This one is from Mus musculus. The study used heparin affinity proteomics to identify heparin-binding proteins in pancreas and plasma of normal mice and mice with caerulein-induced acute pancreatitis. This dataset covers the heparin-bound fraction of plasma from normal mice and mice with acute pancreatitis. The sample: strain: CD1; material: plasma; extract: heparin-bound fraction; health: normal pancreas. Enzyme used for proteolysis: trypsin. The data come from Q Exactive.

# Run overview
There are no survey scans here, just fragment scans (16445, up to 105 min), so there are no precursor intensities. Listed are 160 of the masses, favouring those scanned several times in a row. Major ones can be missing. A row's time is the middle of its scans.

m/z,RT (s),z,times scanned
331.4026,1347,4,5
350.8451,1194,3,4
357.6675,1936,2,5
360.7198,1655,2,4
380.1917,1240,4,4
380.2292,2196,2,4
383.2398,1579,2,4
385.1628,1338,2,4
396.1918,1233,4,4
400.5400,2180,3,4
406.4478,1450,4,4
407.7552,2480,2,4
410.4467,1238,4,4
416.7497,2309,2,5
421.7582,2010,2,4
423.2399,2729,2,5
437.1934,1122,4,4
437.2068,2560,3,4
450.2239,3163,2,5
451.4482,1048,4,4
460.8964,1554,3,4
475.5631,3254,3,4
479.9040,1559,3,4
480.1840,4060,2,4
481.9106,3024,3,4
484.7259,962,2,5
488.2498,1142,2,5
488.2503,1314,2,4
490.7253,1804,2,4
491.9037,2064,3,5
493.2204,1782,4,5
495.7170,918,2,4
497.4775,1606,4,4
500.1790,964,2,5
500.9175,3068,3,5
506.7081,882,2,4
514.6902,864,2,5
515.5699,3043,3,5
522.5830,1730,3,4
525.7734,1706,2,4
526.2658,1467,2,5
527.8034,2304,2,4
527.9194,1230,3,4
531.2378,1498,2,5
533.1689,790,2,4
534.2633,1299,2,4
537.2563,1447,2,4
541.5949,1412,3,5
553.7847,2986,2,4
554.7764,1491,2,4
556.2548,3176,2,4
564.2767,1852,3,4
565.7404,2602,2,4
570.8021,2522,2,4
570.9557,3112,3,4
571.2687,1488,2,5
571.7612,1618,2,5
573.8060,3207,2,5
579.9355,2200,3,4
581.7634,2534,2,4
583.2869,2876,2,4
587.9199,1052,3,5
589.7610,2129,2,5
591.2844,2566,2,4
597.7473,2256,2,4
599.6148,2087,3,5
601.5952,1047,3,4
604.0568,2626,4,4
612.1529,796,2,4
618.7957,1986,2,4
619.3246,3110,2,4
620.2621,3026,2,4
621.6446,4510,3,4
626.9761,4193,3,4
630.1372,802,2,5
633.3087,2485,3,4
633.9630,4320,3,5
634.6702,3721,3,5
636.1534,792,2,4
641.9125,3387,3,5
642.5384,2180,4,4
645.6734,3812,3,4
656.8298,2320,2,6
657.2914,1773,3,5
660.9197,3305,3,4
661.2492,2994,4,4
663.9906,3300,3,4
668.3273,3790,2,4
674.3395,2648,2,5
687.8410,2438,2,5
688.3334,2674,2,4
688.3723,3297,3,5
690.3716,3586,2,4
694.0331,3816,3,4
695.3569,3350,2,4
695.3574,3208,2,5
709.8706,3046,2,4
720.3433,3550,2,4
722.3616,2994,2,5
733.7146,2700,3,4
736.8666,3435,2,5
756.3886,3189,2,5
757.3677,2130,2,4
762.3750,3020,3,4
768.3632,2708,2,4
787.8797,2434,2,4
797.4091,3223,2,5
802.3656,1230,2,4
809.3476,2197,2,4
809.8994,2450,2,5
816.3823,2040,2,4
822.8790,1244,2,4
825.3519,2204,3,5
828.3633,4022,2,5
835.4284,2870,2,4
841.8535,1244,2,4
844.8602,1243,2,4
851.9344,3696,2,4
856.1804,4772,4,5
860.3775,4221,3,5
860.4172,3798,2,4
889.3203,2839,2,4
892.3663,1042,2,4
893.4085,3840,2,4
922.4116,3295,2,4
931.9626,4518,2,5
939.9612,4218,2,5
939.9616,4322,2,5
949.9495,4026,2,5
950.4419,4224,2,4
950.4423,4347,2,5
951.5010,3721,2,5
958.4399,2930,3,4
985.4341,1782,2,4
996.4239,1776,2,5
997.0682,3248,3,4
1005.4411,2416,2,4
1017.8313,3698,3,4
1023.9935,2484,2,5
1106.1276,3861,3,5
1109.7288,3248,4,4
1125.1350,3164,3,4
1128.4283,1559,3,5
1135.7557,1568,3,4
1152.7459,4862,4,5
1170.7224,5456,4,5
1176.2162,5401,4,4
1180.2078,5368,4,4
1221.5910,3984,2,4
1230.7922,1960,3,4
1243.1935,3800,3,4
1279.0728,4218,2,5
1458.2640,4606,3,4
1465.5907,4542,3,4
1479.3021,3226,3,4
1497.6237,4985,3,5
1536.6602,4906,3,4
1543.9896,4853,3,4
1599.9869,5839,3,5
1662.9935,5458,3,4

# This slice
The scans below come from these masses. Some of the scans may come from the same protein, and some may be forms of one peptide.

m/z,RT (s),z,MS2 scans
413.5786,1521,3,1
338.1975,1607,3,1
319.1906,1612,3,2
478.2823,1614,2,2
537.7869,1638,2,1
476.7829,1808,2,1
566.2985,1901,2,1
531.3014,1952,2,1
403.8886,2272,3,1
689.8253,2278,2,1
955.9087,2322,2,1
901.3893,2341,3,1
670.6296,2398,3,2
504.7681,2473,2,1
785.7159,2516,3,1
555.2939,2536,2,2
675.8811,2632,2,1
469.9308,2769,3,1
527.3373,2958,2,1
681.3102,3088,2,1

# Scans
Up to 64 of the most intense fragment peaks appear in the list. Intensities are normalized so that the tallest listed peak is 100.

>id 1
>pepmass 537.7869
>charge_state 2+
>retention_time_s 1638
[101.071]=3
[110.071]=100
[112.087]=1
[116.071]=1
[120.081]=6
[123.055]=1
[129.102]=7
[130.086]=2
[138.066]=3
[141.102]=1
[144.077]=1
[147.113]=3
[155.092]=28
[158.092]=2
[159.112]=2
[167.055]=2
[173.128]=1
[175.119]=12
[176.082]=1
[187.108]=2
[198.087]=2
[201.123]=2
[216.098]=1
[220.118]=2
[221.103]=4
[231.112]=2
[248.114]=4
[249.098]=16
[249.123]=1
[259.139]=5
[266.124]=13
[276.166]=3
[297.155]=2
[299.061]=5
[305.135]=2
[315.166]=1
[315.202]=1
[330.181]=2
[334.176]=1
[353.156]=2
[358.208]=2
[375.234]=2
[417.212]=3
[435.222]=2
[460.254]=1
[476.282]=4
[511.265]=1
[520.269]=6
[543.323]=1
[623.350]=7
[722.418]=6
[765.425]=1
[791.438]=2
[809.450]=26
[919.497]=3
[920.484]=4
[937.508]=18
Assignment: HQSVFTVTR, probability 99%
From: Complement C1q subcomponent subunit C (C1qc, Q02105)
Fragment matches:
- imm(Q), 101.071
- imm(H), 110.071
- imm(R-NH3), 112.087
- imm(F), 120.081
- y1-NH3, 158.092
- SV-CO internal, 159.112
- TV-CO internal, 173.128
- y1, 175.119
- SV internal, 187.108
- QS-H2O internal, 198.087
- TV internal, 201.123
- QS internal, 216.098
- FT-H2O internal, 231.112
- b2-H2O, 248.114
- b2-NH3, 249.098
- FT internal, 249.123
- y2-NH3, 259.139
- b2, 266.124
- y2, 276.166
- QSV-H2O internal, 297.155
- QSV internal, 315.166
- SVF internal, 334.176
- b3, 353.156
- y3-NH3, 358.208
- y3, 375.234
- SVFT internal, 435.222
- y8-H2O^2, 460.254
- y4, 476.282
- y5, 623.350
- y6, 722.418
- y7-H2O, 791.438
- y7, 809.450
- y8-H2O, 919.497
- y8-NH3, 920.484
- y8, 937.508

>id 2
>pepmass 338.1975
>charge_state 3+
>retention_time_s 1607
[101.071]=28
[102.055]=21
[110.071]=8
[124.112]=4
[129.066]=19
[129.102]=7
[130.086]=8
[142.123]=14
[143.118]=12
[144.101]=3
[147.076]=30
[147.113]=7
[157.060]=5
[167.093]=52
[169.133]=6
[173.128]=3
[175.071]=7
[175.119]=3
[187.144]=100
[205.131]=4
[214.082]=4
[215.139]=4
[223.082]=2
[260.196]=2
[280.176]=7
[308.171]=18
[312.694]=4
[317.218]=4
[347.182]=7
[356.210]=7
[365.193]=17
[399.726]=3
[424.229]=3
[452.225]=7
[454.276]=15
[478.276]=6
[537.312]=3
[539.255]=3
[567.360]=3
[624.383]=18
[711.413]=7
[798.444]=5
Assignment: TISSGIH[+57.0215]LK, probability 75%
From: Platelet factor 4 (Pf4, Q9Z126), if the peptide is right
Fragment matches:
- imm(H), 110.071
- y1-H2O, 129.102
- y1-NH3, 130.086
- y1, 147.113
- a2, 187.144
- b2, 215.139
- y2, 260.196
- y5^2, 312.694
- y6^2, 356.210
- GIH[+57.0215] internal, 365.193
- y7^2, 399.726
- SGIH[+57.0215] internal, 452.225
- y3, 454.276
- GIH[+57.0215]L internal, 478.276
- y4, 567.360
- y5, 624.383
- y6, 711.413
- y7, 798.444

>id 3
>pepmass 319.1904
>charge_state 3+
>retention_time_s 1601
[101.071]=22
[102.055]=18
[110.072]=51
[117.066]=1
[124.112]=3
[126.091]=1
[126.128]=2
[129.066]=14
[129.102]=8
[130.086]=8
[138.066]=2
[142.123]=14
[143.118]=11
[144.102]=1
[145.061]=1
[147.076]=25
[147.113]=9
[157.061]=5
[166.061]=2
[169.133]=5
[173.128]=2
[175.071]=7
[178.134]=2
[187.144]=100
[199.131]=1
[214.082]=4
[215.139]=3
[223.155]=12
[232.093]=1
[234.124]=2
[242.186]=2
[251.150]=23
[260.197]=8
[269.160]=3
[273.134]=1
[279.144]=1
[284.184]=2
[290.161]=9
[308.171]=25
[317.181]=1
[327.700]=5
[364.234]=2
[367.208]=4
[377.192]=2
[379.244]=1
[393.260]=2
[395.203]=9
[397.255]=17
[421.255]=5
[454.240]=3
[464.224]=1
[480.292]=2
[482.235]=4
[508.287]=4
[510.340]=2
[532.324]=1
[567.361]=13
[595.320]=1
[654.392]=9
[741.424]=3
Assignment: TISSGIHLK, probability 99%
From: Platelet factor 4 (Pf4, Q9Z126)
Fragment matches:
- imm(H), 110.072
- SG-CO internal, 117.066
- y1-H2O, 129.102
- y1-NH3, 130.086
- SG internal, 145.061
- SS-CO internal, 147.076
- y1, 147.113
- SS-H2O internal, 157.061
- SS internal, 175.071
- a2, 187.144
- y3^2, 199.131
- SSG-H2O internal, 214.082
- b2, 215.139
- IH-CO internal, 223.155
- SSG internal, 232.093
- y2-H2O, 242.186
- IH internal, 251.150
- y2, 260.197
- y5^2, 284.184
- GIH internal, 308.171
- y6^2, 327.700
- IHL internal, 364.234
- y3-H2O, 379.244
- SGIH internal, 395.203
- y3, 397.255
- GIHL internal, 421.255
- y4, 510.340
- y5, 567.361
- y6, 654.392
- y7, 741.424

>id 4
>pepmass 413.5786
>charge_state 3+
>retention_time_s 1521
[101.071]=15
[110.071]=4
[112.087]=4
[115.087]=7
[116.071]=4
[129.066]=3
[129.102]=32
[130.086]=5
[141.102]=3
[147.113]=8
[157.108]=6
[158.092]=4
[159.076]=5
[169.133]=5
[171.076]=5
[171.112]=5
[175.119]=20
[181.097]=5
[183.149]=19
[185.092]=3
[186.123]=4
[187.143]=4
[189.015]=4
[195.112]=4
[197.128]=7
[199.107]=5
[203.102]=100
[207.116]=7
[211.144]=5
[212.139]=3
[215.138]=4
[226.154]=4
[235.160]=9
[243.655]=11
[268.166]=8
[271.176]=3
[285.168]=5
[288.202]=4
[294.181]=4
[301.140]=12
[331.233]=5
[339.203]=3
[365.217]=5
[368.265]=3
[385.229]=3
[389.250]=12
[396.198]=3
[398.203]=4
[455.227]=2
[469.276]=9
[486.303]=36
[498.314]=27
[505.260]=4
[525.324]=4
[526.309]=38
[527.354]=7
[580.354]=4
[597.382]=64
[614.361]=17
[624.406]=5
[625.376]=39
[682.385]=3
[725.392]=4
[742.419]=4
Assignment: TGKPIQGAPTIR, probability 99%
From: Insulin-like growth factor-binding protein 2 (Igfbp2, P47877)
Fragment matches:
- imm(Q), 101.071
- imm(R-NH3), 112.087
- y1-H2O, 157.108
- y1-NH3, 158.092
- b2, 159.076
- y1, 175.119
- y3-H2O^2, 186.123
- y4^2, 243.655
- y2-NH3, 271.176
- y2, 288.202
- PIQ internal, 339.203
- y3, 389.250
- y4-NH3, 469.276
- y4, 486.303
- y6, 614.361
- b7, 682.385
- y7-NH3, 725.392
- y7, 742.419

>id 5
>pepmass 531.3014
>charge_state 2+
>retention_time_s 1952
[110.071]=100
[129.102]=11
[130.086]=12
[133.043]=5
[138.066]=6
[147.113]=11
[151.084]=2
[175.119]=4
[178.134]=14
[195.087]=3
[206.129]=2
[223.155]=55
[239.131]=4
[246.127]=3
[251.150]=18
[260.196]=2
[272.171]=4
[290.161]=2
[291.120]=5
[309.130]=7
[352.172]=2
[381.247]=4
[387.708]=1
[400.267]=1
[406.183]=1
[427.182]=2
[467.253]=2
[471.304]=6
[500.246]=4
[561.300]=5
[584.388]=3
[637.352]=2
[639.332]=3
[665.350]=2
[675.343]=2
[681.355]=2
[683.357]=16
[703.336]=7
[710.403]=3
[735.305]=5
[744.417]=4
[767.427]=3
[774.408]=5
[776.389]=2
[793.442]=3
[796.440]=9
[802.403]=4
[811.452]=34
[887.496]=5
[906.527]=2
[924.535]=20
Assignment: HITSLEVIK with a sodium ion in place of a proton (+21.982 Da) (unlocalised), probability 90%
From: Platelet factor 4 (Pf4, Q9Z126)
Fragment matches:
- imm(H), 110.071
- y1-H2O, 129.102
- y1-NH3, 130.086
- y1, 147.113
- a2, 223.155
- b2, 251.150
- y2, 260.196
- b6^2, 352.172
- a6, 675.343
- b6, 703.336
- y6, 710.403
- a7, 774.408
- y7-H2O, 793.442
- b7, 802.403
- y7, 811.452
- y8-H2O, 906.527
- y8, 924.535

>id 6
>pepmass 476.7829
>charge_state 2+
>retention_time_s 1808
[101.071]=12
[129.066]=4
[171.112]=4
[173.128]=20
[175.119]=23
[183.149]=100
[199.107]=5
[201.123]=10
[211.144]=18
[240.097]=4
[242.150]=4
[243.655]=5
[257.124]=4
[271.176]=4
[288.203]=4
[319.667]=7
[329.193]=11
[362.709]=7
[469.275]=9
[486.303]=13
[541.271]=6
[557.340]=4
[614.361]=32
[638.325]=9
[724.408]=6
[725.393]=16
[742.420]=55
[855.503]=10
Relative to scan 4, this peptide measures about 286.16 Da lighter. Recurring here: scan 4's y1, y2, y4, y4^2, y6 and y7.
Assignment: PIQGAPTIR, probability 99%
From: Insulin-like growth factor-binding protein 2 (Igfbp2, P47877)
Fragment matches:
- imm(Q), 101.071
- GA internal, 129.066
- PT-CO internal, 171.112
- y1, 175.119
- a2, 183.149
- PT internal, 199.107
- b2, 211.144
- IQ internal, 242.150
- y4^2, 243.655
- QGA internal, 257.124
- y2-NH3, 271.176
- y2, 288.203
- y7-H2O^2, 362.709
- y4-NH3, 469.275
- y4, 486.303
- y5, 557.340
- y6, 614.361
- y7-H2O, 724.408
- y7-NH3, 725.393
- y7, 742.420
- y8, 855.503

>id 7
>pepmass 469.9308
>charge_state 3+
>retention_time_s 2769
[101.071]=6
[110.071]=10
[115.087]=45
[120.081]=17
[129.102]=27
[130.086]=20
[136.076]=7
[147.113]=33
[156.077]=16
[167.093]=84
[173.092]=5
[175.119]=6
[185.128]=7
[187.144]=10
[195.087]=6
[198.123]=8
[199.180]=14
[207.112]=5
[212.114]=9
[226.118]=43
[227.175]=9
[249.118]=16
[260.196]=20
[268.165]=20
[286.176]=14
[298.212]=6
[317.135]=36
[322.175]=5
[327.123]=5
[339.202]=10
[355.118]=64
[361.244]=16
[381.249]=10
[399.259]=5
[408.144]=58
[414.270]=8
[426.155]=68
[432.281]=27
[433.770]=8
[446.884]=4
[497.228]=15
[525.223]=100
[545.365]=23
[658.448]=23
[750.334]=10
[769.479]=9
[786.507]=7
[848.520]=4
Assignment: [+57.0215]-HC[+57.0215]AVPQLIATLK, probability 65% or H[+57.0215]C[+57.0215]AVPQLIATLK, probability 25%
The peaks do not settle the modification site.
From: Platelet factor 4 (Pf4, Q9Z126)
Fragment matches (first sequence):
- imm(Q), 101.071
- imm(H), 110.071
- y1-H2O, 129.102
- y1-NH3, 130.086
- y1, 147.113
- a1, 167.093
- AT internal, 173.092
- IA internal, 185.128
- b1, 195.087
- PQ-CO internal, 198.123
- LI-CO internal, 199.180
- PQ internal, 226.118
- LI internal, 227.175
- y2, 260.196
- AVP internal, 268.165
- IAT internal, 286.176
- LIA internal, 298.212
- a2, 327.123
- PQL internal, 339.202
- b2, 355.118
- y3, 361.244
- LIAT internal, 399.259
- b3-H2O, 408.144
- y4-H2O, 414.270
- b3, 426.155
- y4, 432.281
- y8-NH3^2, 433.770
- a4, 497.228
- b4, 525.223
- y5, 545.365
- y6, 658.448
- b6, 750.334
- y7-NH3, 769.479
- y7, 786.507

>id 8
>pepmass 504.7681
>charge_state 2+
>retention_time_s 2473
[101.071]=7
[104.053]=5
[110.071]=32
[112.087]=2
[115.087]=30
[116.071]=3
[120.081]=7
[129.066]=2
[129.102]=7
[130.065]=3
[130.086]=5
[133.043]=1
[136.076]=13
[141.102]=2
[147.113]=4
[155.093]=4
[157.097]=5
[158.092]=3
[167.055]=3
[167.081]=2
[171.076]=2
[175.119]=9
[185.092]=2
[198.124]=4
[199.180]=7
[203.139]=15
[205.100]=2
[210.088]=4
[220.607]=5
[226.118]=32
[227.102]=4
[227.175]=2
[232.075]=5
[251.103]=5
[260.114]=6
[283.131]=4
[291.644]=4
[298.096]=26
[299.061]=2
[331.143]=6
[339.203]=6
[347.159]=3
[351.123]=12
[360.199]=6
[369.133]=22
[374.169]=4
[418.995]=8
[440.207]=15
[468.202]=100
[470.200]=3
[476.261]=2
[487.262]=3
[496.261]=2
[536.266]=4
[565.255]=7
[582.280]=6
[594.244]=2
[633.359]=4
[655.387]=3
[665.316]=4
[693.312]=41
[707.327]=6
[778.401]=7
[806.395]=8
Assignment: HC[+57.0215]AVPQLIA, probability 98%
From: Platelet factor 4 (Pf4, Q9Z126)
Fragment matches:
- imm(Q), 101.071
- imm(H), 110.071
- imm(C(cam)), 133.043
- PQ-CO internal, 198.124
- LI-CO internal, 199.180
- y2, 203.139
- PQ internal, 226.118
- LI internal, 227.175
- C[+57.0215]A internal, 232.075
- b5^2, 283.131
- b2, 298.096
- C[+57.0215]AV internal, 331.143
- PQL internal, 339.203
- b6^2, 347.159
- b3-H2O, 351.123
- b3, 369.133
- a4, 440.207
- b4, 468.202
- b5, 565.255
- a6, 665.316
- b6, 693.312
- a7, 778.401
- b7, 806.395

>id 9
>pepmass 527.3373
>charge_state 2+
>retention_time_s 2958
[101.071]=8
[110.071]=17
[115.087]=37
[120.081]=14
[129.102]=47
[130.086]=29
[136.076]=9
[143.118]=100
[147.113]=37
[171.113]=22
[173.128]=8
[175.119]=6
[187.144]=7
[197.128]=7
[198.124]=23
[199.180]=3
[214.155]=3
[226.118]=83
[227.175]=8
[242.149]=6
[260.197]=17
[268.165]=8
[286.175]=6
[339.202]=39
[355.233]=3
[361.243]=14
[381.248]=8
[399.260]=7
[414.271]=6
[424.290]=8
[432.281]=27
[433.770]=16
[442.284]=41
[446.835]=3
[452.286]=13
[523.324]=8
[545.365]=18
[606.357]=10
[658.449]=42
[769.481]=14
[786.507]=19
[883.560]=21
Assignment: AVPQLIATLK, probability 99%
From: Platelet factor 4 (Pf4, Q9Z126)
Fragment matches:
- imm(Q), 101.071
- y1-H2O, 129.102
- y1-NH3, 130.086
- a2, 143.118
- y1, 147.113
- b2, 171.113
- VP internal, 197.128
- PQ-CO internal, 198.124
- LI-CO internal, 199.180
- QL-CO internal, 214.155
- PQ internal, 226.118
- LI internal, 227.175
- QL internal, 242.149
- y2, 260.197
- b3, 268.165
- IAT internal, 286.175
- PQL internal, 339.202
- QLI internal, 355.233
- y3, 361.243
- LIAT internal, 399.260
- y4-H2O, 414.271
- y4, 432.281
- y8-NH3^2, 433.770
- y8^2, 442.284
- PQLI internal, 452.286
- PQLIA internal, 523.324
- y5, 545.365
- y6, 658.449
- y7-NH3, 769.481
- y7, 786.507
- y8, 883.560

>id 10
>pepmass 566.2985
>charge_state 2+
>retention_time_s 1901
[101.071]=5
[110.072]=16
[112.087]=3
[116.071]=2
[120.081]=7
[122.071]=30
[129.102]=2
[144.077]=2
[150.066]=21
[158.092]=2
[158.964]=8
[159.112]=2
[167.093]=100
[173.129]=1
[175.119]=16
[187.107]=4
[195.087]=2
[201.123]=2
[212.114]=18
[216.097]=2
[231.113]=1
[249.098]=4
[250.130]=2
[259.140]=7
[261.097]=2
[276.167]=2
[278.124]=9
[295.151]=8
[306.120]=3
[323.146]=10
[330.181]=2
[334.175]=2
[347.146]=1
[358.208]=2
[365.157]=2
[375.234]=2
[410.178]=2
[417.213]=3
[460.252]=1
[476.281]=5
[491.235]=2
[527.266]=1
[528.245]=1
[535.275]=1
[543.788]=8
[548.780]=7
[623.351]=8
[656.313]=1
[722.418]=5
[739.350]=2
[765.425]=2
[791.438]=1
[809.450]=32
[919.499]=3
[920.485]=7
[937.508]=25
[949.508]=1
Against scan 1, the neutral mass is about 57.02 Da heavier. Shared peaks include that scan's y1, y2, y3, y4, y5, y6, y7 and y8. Moved by the same mass: scan 1's b2 to 323.146, b3 to 410.178.
Assignment: [+57.0215]-HQSVFTVTR, probability 60% or H[+57.0215]QSVFTVTR, probability 30%
The peaks do not settle the modification site.
From: Complement C1q subcomponent subunit C (C1qc, Q02105)
Fragment matches (first sequence):
- imm(Q), 101.071
- imm(H), 110.072
- imm(R-NH3), 112.087
- imm(F), 120.081
- y1-NH3, 158.092
- SV-CO internal, 159.112
- a1, 167.093
- TV-CO internal, 173.129
- y1, 175.119
- SV internal, 187.107
- b1, 195.087
- TV internal, 201.123
- QS internal, 216.097
- y2-NH3, 259.140
- y2, 276.167
- a2, 295.151
- b2-NH3, 306.120
- b2, 323.146
- SVF internal, 334.175
- y3-NH3, 358.208
- y3, 375.234
- b3, 410.178
- y8-H2O^2, 460.252
- y4, 476.281
- b4-H2O, 491.235
- y5, 623.351
- b5, 656.313
- y6, 722.418
- b6-H2O, 739.350
- y7-H2O, 791.438
- y7, 809.450
- y8-H2O, 919.499
- y8-NH3, 920.485
- y8, 937.508

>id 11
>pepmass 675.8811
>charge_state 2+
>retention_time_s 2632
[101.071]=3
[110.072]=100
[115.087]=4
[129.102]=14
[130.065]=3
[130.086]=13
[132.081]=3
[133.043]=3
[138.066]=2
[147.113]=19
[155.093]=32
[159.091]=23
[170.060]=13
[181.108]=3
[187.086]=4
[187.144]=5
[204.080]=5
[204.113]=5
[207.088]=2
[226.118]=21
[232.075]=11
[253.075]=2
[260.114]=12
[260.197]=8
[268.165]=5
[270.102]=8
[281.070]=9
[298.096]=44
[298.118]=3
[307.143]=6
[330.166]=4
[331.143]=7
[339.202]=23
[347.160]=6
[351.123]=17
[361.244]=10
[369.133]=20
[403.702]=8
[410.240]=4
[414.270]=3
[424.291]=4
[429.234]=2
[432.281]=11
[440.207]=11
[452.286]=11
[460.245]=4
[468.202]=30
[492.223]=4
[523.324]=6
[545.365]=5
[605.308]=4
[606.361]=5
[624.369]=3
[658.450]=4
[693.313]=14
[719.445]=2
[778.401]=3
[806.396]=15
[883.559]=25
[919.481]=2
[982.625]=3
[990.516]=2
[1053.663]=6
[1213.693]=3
Compared with scan 9, the neutral mass is about 297.09 Da heavier. Shared peaks include scan 9's y1, y2, y3, y4, y5, y6 and y8. Moved by the same mass: scan 9's b2 to 468.202 (b4 here).
Assignment: HC[+57.0215]AVPQLIATLK, probability 99%
From: Platelet factor 4 (Pf4, Q9Z126)
Fragment matches:
- imm(Q), 101.071
- imm(H), 110.072
- y1-H2O, 129.102
- y1-NH3, 130.086
- imm(C(cam)), 133.043
- y1, 147.113
- C[+57.0215]A-CO internal, 204.080
- PQ internal, 226.118
- C[+57.0215]A internal, 232.075
- y2, 260.197
- AVP internal, 268.165
- a2, 270.102
- b2, 298.096
- C[+57.0215]AV internal, 331.143
- PQL internal, 339.202
- b6^2, 347.160
- b3-H2O, 351.123
- y3, 361.244
- b3, 369.133
- b7^2, 403.702
- y4-H2O, 414.270
- y4, 432.281
- a4, 440.207
- PQLI internal, 452.286
- b8^2, 460.245
- b4, 468.202
- PQLIA internal, 523.324
- y5, 545.365
- PQLIAT internal, 624.369
- y6, 658.450
- b6, 693.313
- a7, 778.401
- b7, 806.396
- y8, 883.559
- b8, 919.481
- y9, 982.625
- b9, 990.516
- y10, 1053.663
- y11, 1213.693

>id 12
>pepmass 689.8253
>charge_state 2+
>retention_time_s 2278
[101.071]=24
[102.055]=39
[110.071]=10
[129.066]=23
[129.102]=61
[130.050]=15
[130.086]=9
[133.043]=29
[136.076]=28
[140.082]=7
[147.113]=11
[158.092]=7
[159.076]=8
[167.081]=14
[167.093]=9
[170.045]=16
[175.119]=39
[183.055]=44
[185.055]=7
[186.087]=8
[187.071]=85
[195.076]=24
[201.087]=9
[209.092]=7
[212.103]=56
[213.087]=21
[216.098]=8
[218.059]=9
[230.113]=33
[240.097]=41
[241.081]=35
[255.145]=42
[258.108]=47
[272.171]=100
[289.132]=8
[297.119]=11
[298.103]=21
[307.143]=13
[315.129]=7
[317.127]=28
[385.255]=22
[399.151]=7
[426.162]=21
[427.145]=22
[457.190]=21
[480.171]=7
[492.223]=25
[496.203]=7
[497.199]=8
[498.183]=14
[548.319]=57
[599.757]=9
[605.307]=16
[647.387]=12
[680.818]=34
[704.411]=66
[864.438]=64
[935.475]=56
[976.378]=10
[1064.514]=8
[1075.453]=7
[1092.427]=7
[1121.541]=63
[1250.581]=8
Assignment: QEGEAC[+57.0215]GVYIPR, probability 99%
From: Insulin-like growth factor-binding protein 2 (Igfbp2, P47877)
Fragment matches:
- a1, 101.071
- imm(E), 102.055
- imm(C(cam)), 133.043
- imm(Y), 136.076
- y1-NH3, 158.092
- EG-CO internal, 159.076
- y1, 175.119
- EG internal, 187.071
- EA internal, 201.087
- C[+57.0215]G internal, 218.059
- a2, 230.113
- b2-H2O, 240.097
- b2-NH3, 241.081
- y2-NH3, 255.145
- b2, 258.108
- y2, 272.171
- b3-H2O, 297.119
- b3-NH3, 298.103
- b3, 315.129
- C[+57.0215]GV internal, 317.127
- y3, 385.255
- b4-H2O, 426.162
- b4-NH3, 427.145
- b5-H2O, 497.199
- b5-NH3, 498.183
- y4, 548.319
- y5, 647.387
- precursor-H2O^2, 680.818
- y6, 704.411
- y7, 864.438
- y8, 935.475
- b9-H2O, 976.378
- y9, 1064.514
- y10, 1121.541
- y11, 1250.581

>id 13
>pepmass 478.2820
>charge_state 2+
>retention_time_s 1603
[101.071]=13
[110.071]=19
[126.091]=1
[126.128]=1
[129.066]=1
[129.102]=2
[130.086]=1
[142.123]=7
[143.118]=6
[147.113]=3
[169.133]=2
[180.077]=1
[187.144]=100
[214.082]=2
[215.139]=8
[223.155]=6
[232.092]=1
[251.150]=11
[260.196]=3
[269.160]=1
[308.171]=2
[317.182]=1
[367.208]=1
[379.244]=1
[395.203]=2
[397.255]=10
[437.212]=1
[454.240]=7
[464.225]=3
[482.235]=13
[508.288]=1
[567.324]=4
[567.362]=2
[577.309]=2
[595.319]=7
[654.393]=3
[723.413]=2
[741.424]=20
The same neutral mass as scan 3, in a different charge state and at about the same time. Recurring here: that scan's b2, y1, y2, y3, y5, y6 and y7.
Assignment: TISSGIHLK, probability 99%
From: Platelet factor 4 (Pf4, Q9Z126)
Fragment matches:
- imm(H), 110.071
- y1-H2O, 129.102
- y1-NH3, 130.086
- y1, 147.113
- a2, 187.144
- SSG-H2O internal, 214.082
- b2, 215.139
- IH-CO internal, 223.155
- SSG internal, 232.092
- IH internal, 251.150
- y2, 260.196
- GIH internal, 308.171
- y3-H2O, 379.244
- SGIH internal, 395.203
- y3, 397.255
- y5, 567.362
- y6, 654.393
- y7-H2O, 723.413
- y7, 741.424

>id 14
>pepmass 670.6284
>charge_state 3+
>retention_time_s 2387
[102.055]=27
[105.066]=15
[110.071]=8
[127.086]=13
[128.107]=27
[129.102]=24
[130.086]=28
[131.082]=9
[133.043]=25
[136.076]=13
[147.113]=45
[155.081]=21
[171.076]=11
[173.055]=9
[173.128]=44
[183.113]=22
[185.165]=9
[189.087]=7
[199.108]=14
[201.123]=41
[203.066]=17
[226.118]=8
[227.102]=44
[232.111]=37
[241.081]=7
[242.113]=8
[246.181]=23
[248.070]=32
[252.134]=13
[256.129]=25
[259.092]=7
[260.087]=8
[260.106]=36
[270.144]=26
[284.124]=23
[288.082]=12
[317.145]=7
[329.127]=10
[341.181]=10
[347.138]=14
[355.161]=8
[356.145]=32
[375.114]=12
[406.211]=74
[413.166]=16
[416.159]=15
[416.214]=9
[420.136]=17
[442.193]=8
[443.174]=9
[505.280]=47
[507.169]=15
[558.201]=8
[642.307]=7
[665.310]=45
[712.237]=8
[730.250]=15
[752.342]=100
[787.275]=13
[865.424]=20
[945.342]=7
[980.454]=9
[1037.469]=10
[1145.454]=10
Assignment: VTSAGPEESDGDLSC[+57.0215]VC[+57.0215]VK, probability 99%
From: Platelet factor 4 (Pf4, Q9Z126)
Fragment matches:
- imm(E), 102.055
- GP-CO internal, 127.086
- y1-H2O, 129.102
- y1-NH3, 130.086
- imm(C(cam)), 133.043
- y1, 147.113
- GP internal, 155.081
- TS-H2O internal, 171.076
- DG internal, 173.055
- a2, 173.128
- b2-H2O, 183.113
- TS internal, 189.087
- PE-CO internal, 199.108
- b2, 201.123
- SD internal, 203.066
- AGP internal, 226.118
- PE internal, 227.102
- C[+57.0215]V-CO internal, 232.111
- EE-H2O internal, 241.081
- y2, 246.181
- SC[+57.0215] internal, 248.070
- EE internal, 259.092
- SDG internal, 260.087
- C[+57.0215]V internal, 260.106
- b3-H2O, 270.144
- GPE internal, 284.124
- DGD internal, 288.082
- TSAG internal, 317.145
- SC[+57.0215]V-H2O internal, 329.127
- b4-H2O, 341.181
- SC[+57.0215]V internal, 347.138
- AGPE internal, 355.161
- PEE internal, 356.145
- SDGD internal, 375.114
- y3, 406.211
- GPEE internal, 413.166
- b5, 416.214
- C[+57.0215]VC[+57.0215] internal, 420.136
- PEES internal, 443.174
- y4, 505.280
- SC[+57.0215]VC[+57.0215] internal, 507.169
- PEESD internal, 558.201
- b7, 642.307
- y5, 665.310
- y6, 752.342
- y7, 865.424
- y8, 980.454
- y9, 1037.469
- b12, 1145.454

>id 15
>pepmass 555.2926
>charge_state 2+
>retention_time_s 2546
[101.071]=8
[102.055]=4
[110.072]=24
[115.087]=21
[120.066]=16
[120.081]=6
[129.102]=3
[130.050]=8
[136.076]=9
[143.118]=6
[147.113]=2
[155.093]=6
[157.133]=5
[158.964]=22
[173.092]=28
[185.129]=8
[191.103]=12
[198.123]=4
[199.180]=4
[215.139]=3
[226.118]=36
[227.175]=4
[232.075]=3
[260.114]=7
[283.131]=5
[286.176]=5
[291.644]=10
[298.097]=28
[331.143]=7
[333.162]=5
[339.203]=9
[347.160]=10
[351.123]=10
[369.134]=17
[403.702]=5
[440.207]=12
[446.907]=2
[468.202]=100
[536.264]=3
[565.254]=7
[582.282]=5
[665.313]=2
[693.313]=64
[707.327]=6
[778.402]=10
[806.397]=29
Relative to scan 8, this peptide measures about 101.05 Da heavier. Recurring here: that scan's b2, b3, b4, b5, b5^2, b6, b6^2 and b7.
Assignment: HC[+57.0215]AVPQLIAT, probability 99%
From: Platelet factor 4 (Pf4, Q9Z126)
Fragment matches:
- imm(Q), 101.071
- y1-H2O, 102.055
- imm(H), 110.072
- y1, 120.066
- IA-CO internal, 157.133
- y2-H2O, 173.092
- IA internal, 185.129
- y2, 191.103
- PQ-CO internal, 198.123
- LI-CO internal, 199.180
- PQ internal, 226.118
- LI internal, 227.175
- C[+57.0215]A internal, 232.075
- b5^2, 283.131
- y3-H2O, 286.176
- b2, 298.097
- C[+57.0215]AV internal, 331.143
- PQL internal, 339.203
- b6^2, 347.160
- b3-H2O, 351.123
- b3, 369.134
- b7^2, 403.702
- a4, 440.207
- b4, 468.202
- b5, 565.254
- b6, 693.313
- a7, 778.402
- b7, 806.397

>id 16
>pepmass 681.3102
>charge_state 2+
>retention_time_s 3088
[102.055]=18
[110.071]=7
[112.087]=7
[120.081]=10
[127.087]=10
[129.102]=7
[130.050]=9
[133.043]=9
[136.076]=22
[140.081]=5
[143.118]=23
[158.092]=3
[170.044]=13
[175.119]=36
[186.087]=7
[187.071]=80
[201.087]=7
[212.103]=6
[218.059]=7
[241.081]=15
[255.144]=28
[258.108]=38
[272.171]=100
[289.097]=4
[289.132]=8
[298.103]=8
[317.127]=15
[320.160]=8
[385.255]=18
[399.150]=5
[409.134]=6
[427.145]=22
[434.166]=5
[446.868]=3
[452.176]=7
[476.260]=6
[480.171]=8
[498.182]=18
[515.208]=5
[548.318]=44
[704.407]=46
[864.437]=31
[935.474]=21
Relative to scan 12, the neutral mass is about 17.03 Da lighter. The peaks in common include scan 12's y1, y2, y3, y4, y6, y7 and y8. Moved by the same mass: scan 12's b2 to 241.081, b3 to 298.103.
Assignment: [-17.0265]-QEGEAC[+57.0215]GVYIPR, probability 99%
From: Insulin-like growth factor-binding protein 2 (Igfbp2, P47877)
Fragment matches:
- imm(E), 102.055
- imm(R-NH3), 112.087
- imm(C(cam)), 133.043
- imm(Y), 136.076
- y1-NH3, 158.092
- y1, 175.119
- EG internal, 187.071
- EA internal, 201.087
- C[+57.0215]G internal, 218.059
- b2, 241.081
- y2-NH3, 255.144
- GEA internal, 258.108
- y2, 272.171
- AC[+57.0215]G internal, 289.097
- b3, 298.103
- C[+57.0215]GV internal, 317.127
- GVY internal, 320.160
- y3, 385.255
- a4, 399.150
- b4-H2O, 409.134
- b4, 427.145
- b5-H2O, 480.171
- b5, 498.182
- y4, 548.318
- y6, 704.407
- y7, 864.437
- y8, 935.474

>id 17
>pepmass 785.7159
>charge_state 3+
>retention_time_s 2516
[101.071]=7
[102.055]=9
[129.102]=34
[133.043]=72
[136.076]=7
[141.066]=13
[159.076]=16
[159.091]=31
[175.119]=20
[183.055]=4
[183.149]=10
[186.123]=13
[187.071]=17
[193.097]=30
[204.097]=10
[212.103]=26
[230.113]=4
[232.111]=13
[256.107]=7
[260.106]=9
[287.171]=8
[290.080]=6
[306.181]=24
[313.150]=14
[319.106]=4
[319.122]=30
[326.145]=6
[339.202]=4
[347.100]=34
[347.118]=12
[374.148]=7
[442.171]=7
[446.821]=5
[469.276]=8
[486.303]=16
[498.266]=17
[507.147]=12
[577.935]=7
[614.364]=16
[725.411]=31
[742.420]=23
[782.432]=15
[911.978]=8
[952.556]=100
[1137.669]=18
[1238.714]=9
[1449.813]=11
Relative to scan 4, this peptide measures about 1116.41 Da heavier. The peaks in common include scan 4's y1, y4, y6 and y7.
Assignment: GEC[+57.0215]WC[+57.0215]VNPNTGKPIQGAPTIR, probability 99%
From: Insulin-like growth factor-binding protein 2 (Igfbp2, P47877)
Fragment matches:
- imm(Q), 101.071
- imm(E), 102.055
- imm(C(cam)), 133.043
- a2, 159.076
- imm(W), 159.091
- y1, 175.119
- y3-H2O^2, 186.123
- b2, 187.071
- NP internal, 212.103
- C[+57.0215]V-CO internal, 232.111
- C[+57.0215]V internal, 260.106
- TGK internal, 287.171
- EC[+57.0215] internal, 290.080
- PNT internal, 313.150
- a3, 319.106
- C[+57.0215]W-CO internal, 319.122
- NPN internal, 326.145
- PIQ internal, 339.202
- b3, 347.100
- C[+57.0215]W internal, 347.118
- C[+57.0215]VN internal, 374.148
- y4-NH3, 469.276
- y4, 486.303
- PNTGK internal, 498.266
- C[+57.0215]WC[+57.0215] internal, 507.147
- y6, 614.364
- y14^2, 725.411
- y7, 742.420
- y15^2, 782.432
- y17^2, 911.978
- y9, 952.556
- y11, 1137.669
- y12, 1238.714
- y14, 1449.813

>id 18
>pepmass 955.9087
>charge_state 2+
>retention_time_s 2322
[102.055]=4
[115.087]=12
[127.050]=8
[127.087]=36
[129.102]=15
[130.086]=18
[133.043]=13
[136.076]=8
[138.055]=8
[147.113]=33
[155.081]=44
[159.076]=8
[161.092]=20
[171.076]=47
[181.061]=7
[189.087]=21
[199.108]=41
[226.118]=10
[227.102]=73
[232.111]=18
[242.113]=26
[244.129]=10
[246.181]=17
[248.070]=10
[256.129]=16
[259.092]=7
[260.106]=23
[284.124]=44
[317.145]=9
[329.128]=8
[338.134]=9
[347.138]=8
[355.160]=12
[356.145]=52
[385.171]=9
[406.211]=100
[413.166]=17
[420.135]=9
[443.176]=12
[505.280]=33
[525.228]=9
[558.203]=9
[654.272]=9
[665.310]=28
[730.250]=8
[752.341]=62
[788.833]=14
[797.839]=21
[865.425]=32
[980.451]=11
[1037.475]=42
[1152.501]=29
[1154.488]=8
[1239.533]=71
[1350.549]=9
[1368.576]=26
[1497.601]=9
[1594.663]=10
Against scan 14, the neutral mass is about 99.06 Da lighter. The peaks in common include that scan's y2, y3, y4, y5, y6, y7, y8 and y9. Shifted by that mass: scan 14's b5 to 317.145 (b4 here).
Assignment: TSAGPEESDGDLSC[+57.0215]VC[+57.0215]VK, probability 99%
From: Platelet factor 4 (Pf4, Q9Z126)
Fragment matches:
- imm(E), 102.055
- GP-CO internal, 127.087
- y1-H2O, 129.102
- y1-NH3, 130.086
- imm(C(cam)), 133.043
- y1, 147.113
- GP internal, 155.081
- SA internal, 159.076
- a2, 161.092
- b2-H2O, 171.076
- b2, 189.087
- PE-CO internal, 199.108
- AGP internal, 226.118
- PE internal, 227.102
- C[+57.0215]V-CO internal, 232.111
- b3-H2O, 242.113
- y2, 246.181
- SC[+57.0215] internal, 248.070
- EE internal, 259.092
- C[+57.0215]V internal, 260.106
- GPE internal, 284.124
- b4, 317.145
- SC[+57.0215]V-H2O internal, 329.128
- PEE-H2O internal, 338.134
- SC[+57.0215]V internal, 347.138
- AGPE internal, 355.160
- PEE internal, 356.145
- y3, 406.211
- GPEE internal, 413.166
- C[+57.0215]VC[+57.0215] internal, 420.135
- PEES internal, 443.176
- y4, 505.280
- b6-H2O, 525.228
- PEESD internal, 558.203
- b7-H2O, 654.272
- y5, 665.310
- y6, 752.341
- y14-H2O^2, 788.833
- y14^2, 797.839
- y7, 865.425
- y8, 980.451
- y9, 1037.475
- y10, 1152.501
- y11, 1239.533
- y12, 1368.576
- y14, 1594.663

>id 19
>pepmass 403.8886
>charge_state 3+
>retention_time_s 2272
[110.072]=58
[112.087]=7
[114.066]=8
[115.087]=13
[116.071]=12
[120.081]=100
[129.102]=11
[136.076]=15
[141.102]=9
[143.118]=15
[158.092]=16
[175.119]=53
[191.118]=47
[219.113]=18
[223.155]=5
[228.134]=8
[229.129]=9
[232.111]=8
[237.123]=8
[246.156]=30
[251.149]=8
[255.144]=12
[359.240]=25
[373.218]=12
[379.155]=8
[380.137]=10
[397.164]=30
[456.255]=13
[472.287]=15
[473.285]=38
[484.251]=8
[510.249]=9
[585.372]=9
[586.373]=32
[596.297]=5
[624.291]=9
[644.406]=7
Assignment: C[+57.0215]VHLNLNLAR, probability 99%
From: Complement C1q subcomponent subunit C (C1qc, Q02105)
Fragment matches:
- imm(H), 110.072
- imm(R-NH3), 112.087
- y1-NH3, 158.092
- y1, 175.119
- HL-CO internal, 223.155
- LN internal, 228.134
- y2-NH3, 229.129
- a2, 232.111
- y2, 246.156
- HL internal, 251.149
- y3, 359.240
- b3-H2O, 379.155
- b3, 397.164
- y4-NH3, 456.255
- y4, 473.285
- b4, 510.249
- a5, 596.297
- b5, 624.291

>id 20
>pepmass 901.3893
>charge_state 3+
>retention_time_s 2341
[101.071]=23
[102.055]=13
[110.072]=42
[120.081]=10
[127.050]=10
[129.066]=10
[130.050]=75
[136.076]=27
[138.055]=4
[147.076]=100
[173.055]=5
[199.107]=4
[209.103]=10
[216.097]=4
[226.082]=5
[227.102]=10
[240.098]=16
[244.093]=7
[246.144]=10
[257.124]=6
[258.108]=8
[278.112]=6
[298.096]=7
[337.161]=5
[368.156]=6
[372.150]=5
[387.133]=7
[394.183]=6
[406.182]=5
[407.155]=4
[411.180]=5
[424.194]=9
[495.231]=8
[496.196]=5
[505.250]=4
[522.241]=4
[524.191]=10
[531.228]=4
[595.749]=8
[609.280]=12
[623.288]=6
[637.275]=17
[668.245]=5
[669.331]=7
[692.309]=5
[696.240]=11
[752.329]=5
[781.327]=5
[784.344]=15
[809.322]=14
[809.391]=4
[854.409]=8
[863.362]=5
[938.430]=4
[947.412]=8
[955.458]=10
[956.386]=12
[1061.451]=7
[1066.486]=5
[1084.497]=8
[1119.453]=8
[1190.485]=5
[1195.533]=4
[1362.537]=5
Assignment: GDPEC[+57.0215]HLFYNEQQETGGAHAQSVQ, probability 99%
From: Insulin-like growth factor-binding protein 2 (Igfbp2, P47877)
Fragment matches:
- imm(Q), 101.071
- imm(E), 102.055
- imm(H), 110.072
- imm(F), 120.081
- y1-H2O, 129.066
- y1-NH3, 130.050
- imm(Y), 136.076
- y1, 147.076
- b2, 173.055
- PE-CO internal, 199.107
- AH internal, 209.103
- QS internal, 216.097
- NE-H2O internal, 226.082
- PE internal, 227.102
- EQ-H2O internal, 240.098
- NE internal, 244.093
- y2, 246.144
- QQ internal, 257.124
- EQ internal, 258.108
- YN internal, 278.112
- C[+57.0215]H internal, 298.096
- HAQ internal, 337.161
- NEQ internal, 372.150
- PEC[+57.0215] internal, 387.133
- YNE internal, 407.155
- C[+57.0215]HL internal, 411.180
- HAQS internal, 424.194
- PEC[+57.0215]H internal, 524.191
- PEC[+57.0215]HL internal, 637.275
- a6, 668.245
- y6, 669.331
- b6, 696.240
- a7, 781.327
- PEC[+57.0215]HLF internal, 784.344
- b7, 809.322
- y9, 854.409
- y10-NH3, 938.430
- y17^2, 947.412
- y10, 955.458
- b8, 956.386
- y11-H2O, 1066.486
- y11, 1084.497
- b9, 1119.453
- y12-NH3, 1195.533
- b11, 1362.537

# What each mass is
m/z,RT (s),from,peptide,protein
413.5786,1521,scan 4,TGKPIQGAPTIR,Igfbp2
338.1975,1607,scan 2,TISSGIH[+57.0215]LK (uncertain),"Pf4, if the peptide is right"
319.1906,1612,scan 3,TISSGIHLK,Pf4
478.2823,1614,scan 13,TISSGIHLK,Pf4
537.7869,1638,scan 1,HQSVFTVTR,C1qc
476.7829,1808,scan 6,PIQGAPTIR,Igfbp2
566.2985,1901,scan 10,[+57.0215]-HQSVFTVTR (site uncertain),C1qc
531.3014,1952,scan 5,"HITSLEVIK, carrying a sodium ion in place of a proton (+21.982 Da) at an undetermined site",Pf4
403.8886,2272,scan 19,C[+57.0215]VHLNLNLAR,C1qc
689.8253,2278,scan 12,QEGEAC[+57.0215]GVYIPR,Igfbp2
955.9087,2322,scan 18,TSAGPEESDGDLSC[+57.0215]VC[+57.0215]VK,Pf4
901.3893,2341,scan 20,GDPEC[+57.0215]HLFYNEQQETGGAHAQSVQ,Igfbp2
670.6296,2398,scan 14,VTSAGPEESDGDLSC[+57.0215]VC[+57.0215]VK,Pf4
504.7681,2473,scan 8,HC[+57.0215]AVPQLIA,Pf4
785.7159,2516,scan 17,GEC[+57.0215]WC[+57.0215]VNPNTGKPIQGAPTIR,Igfbp2
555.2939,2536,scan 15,HC[+57.0215]AVPQLIAT,Pf4
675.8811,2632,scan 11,HC[+57.0215]AVPQLIATLK,Pf4
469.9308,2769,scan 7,[+57.0215]-HC[+57.0215]AVPQLIATLK (site uncertain),Pf4
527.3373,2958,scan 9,AVPQLIATLK,Pf4
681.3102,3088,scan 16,[-17.0265]-QEGEAC[+57.0215]GVYIPR,Igfbp2

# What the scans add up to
- Scans 1, 10 and 19: 2 peptides of Complement C1q subcomponent subunit C (C1qc, Q02105). These scans cover residues 119-127 and 180-189 of its 246 residues.
- Scans 3, 5, 7, 8, 9, 11, 13, 14, 15 and 18: 8 peptides of Platelet factor 4 (Pf4, Q9Z126). These scans cover residues 30-66 and 70-81 of its 105 residues. Scan 2 may belong here too.
- Scans 4, 6, 12, 16, 17 and 20: 5 peptides of Insulin-like growth factor-binding protein 2 (Igfbp2, P47877). These scans cover residues 77-88 and 261-305 of its 305 residues.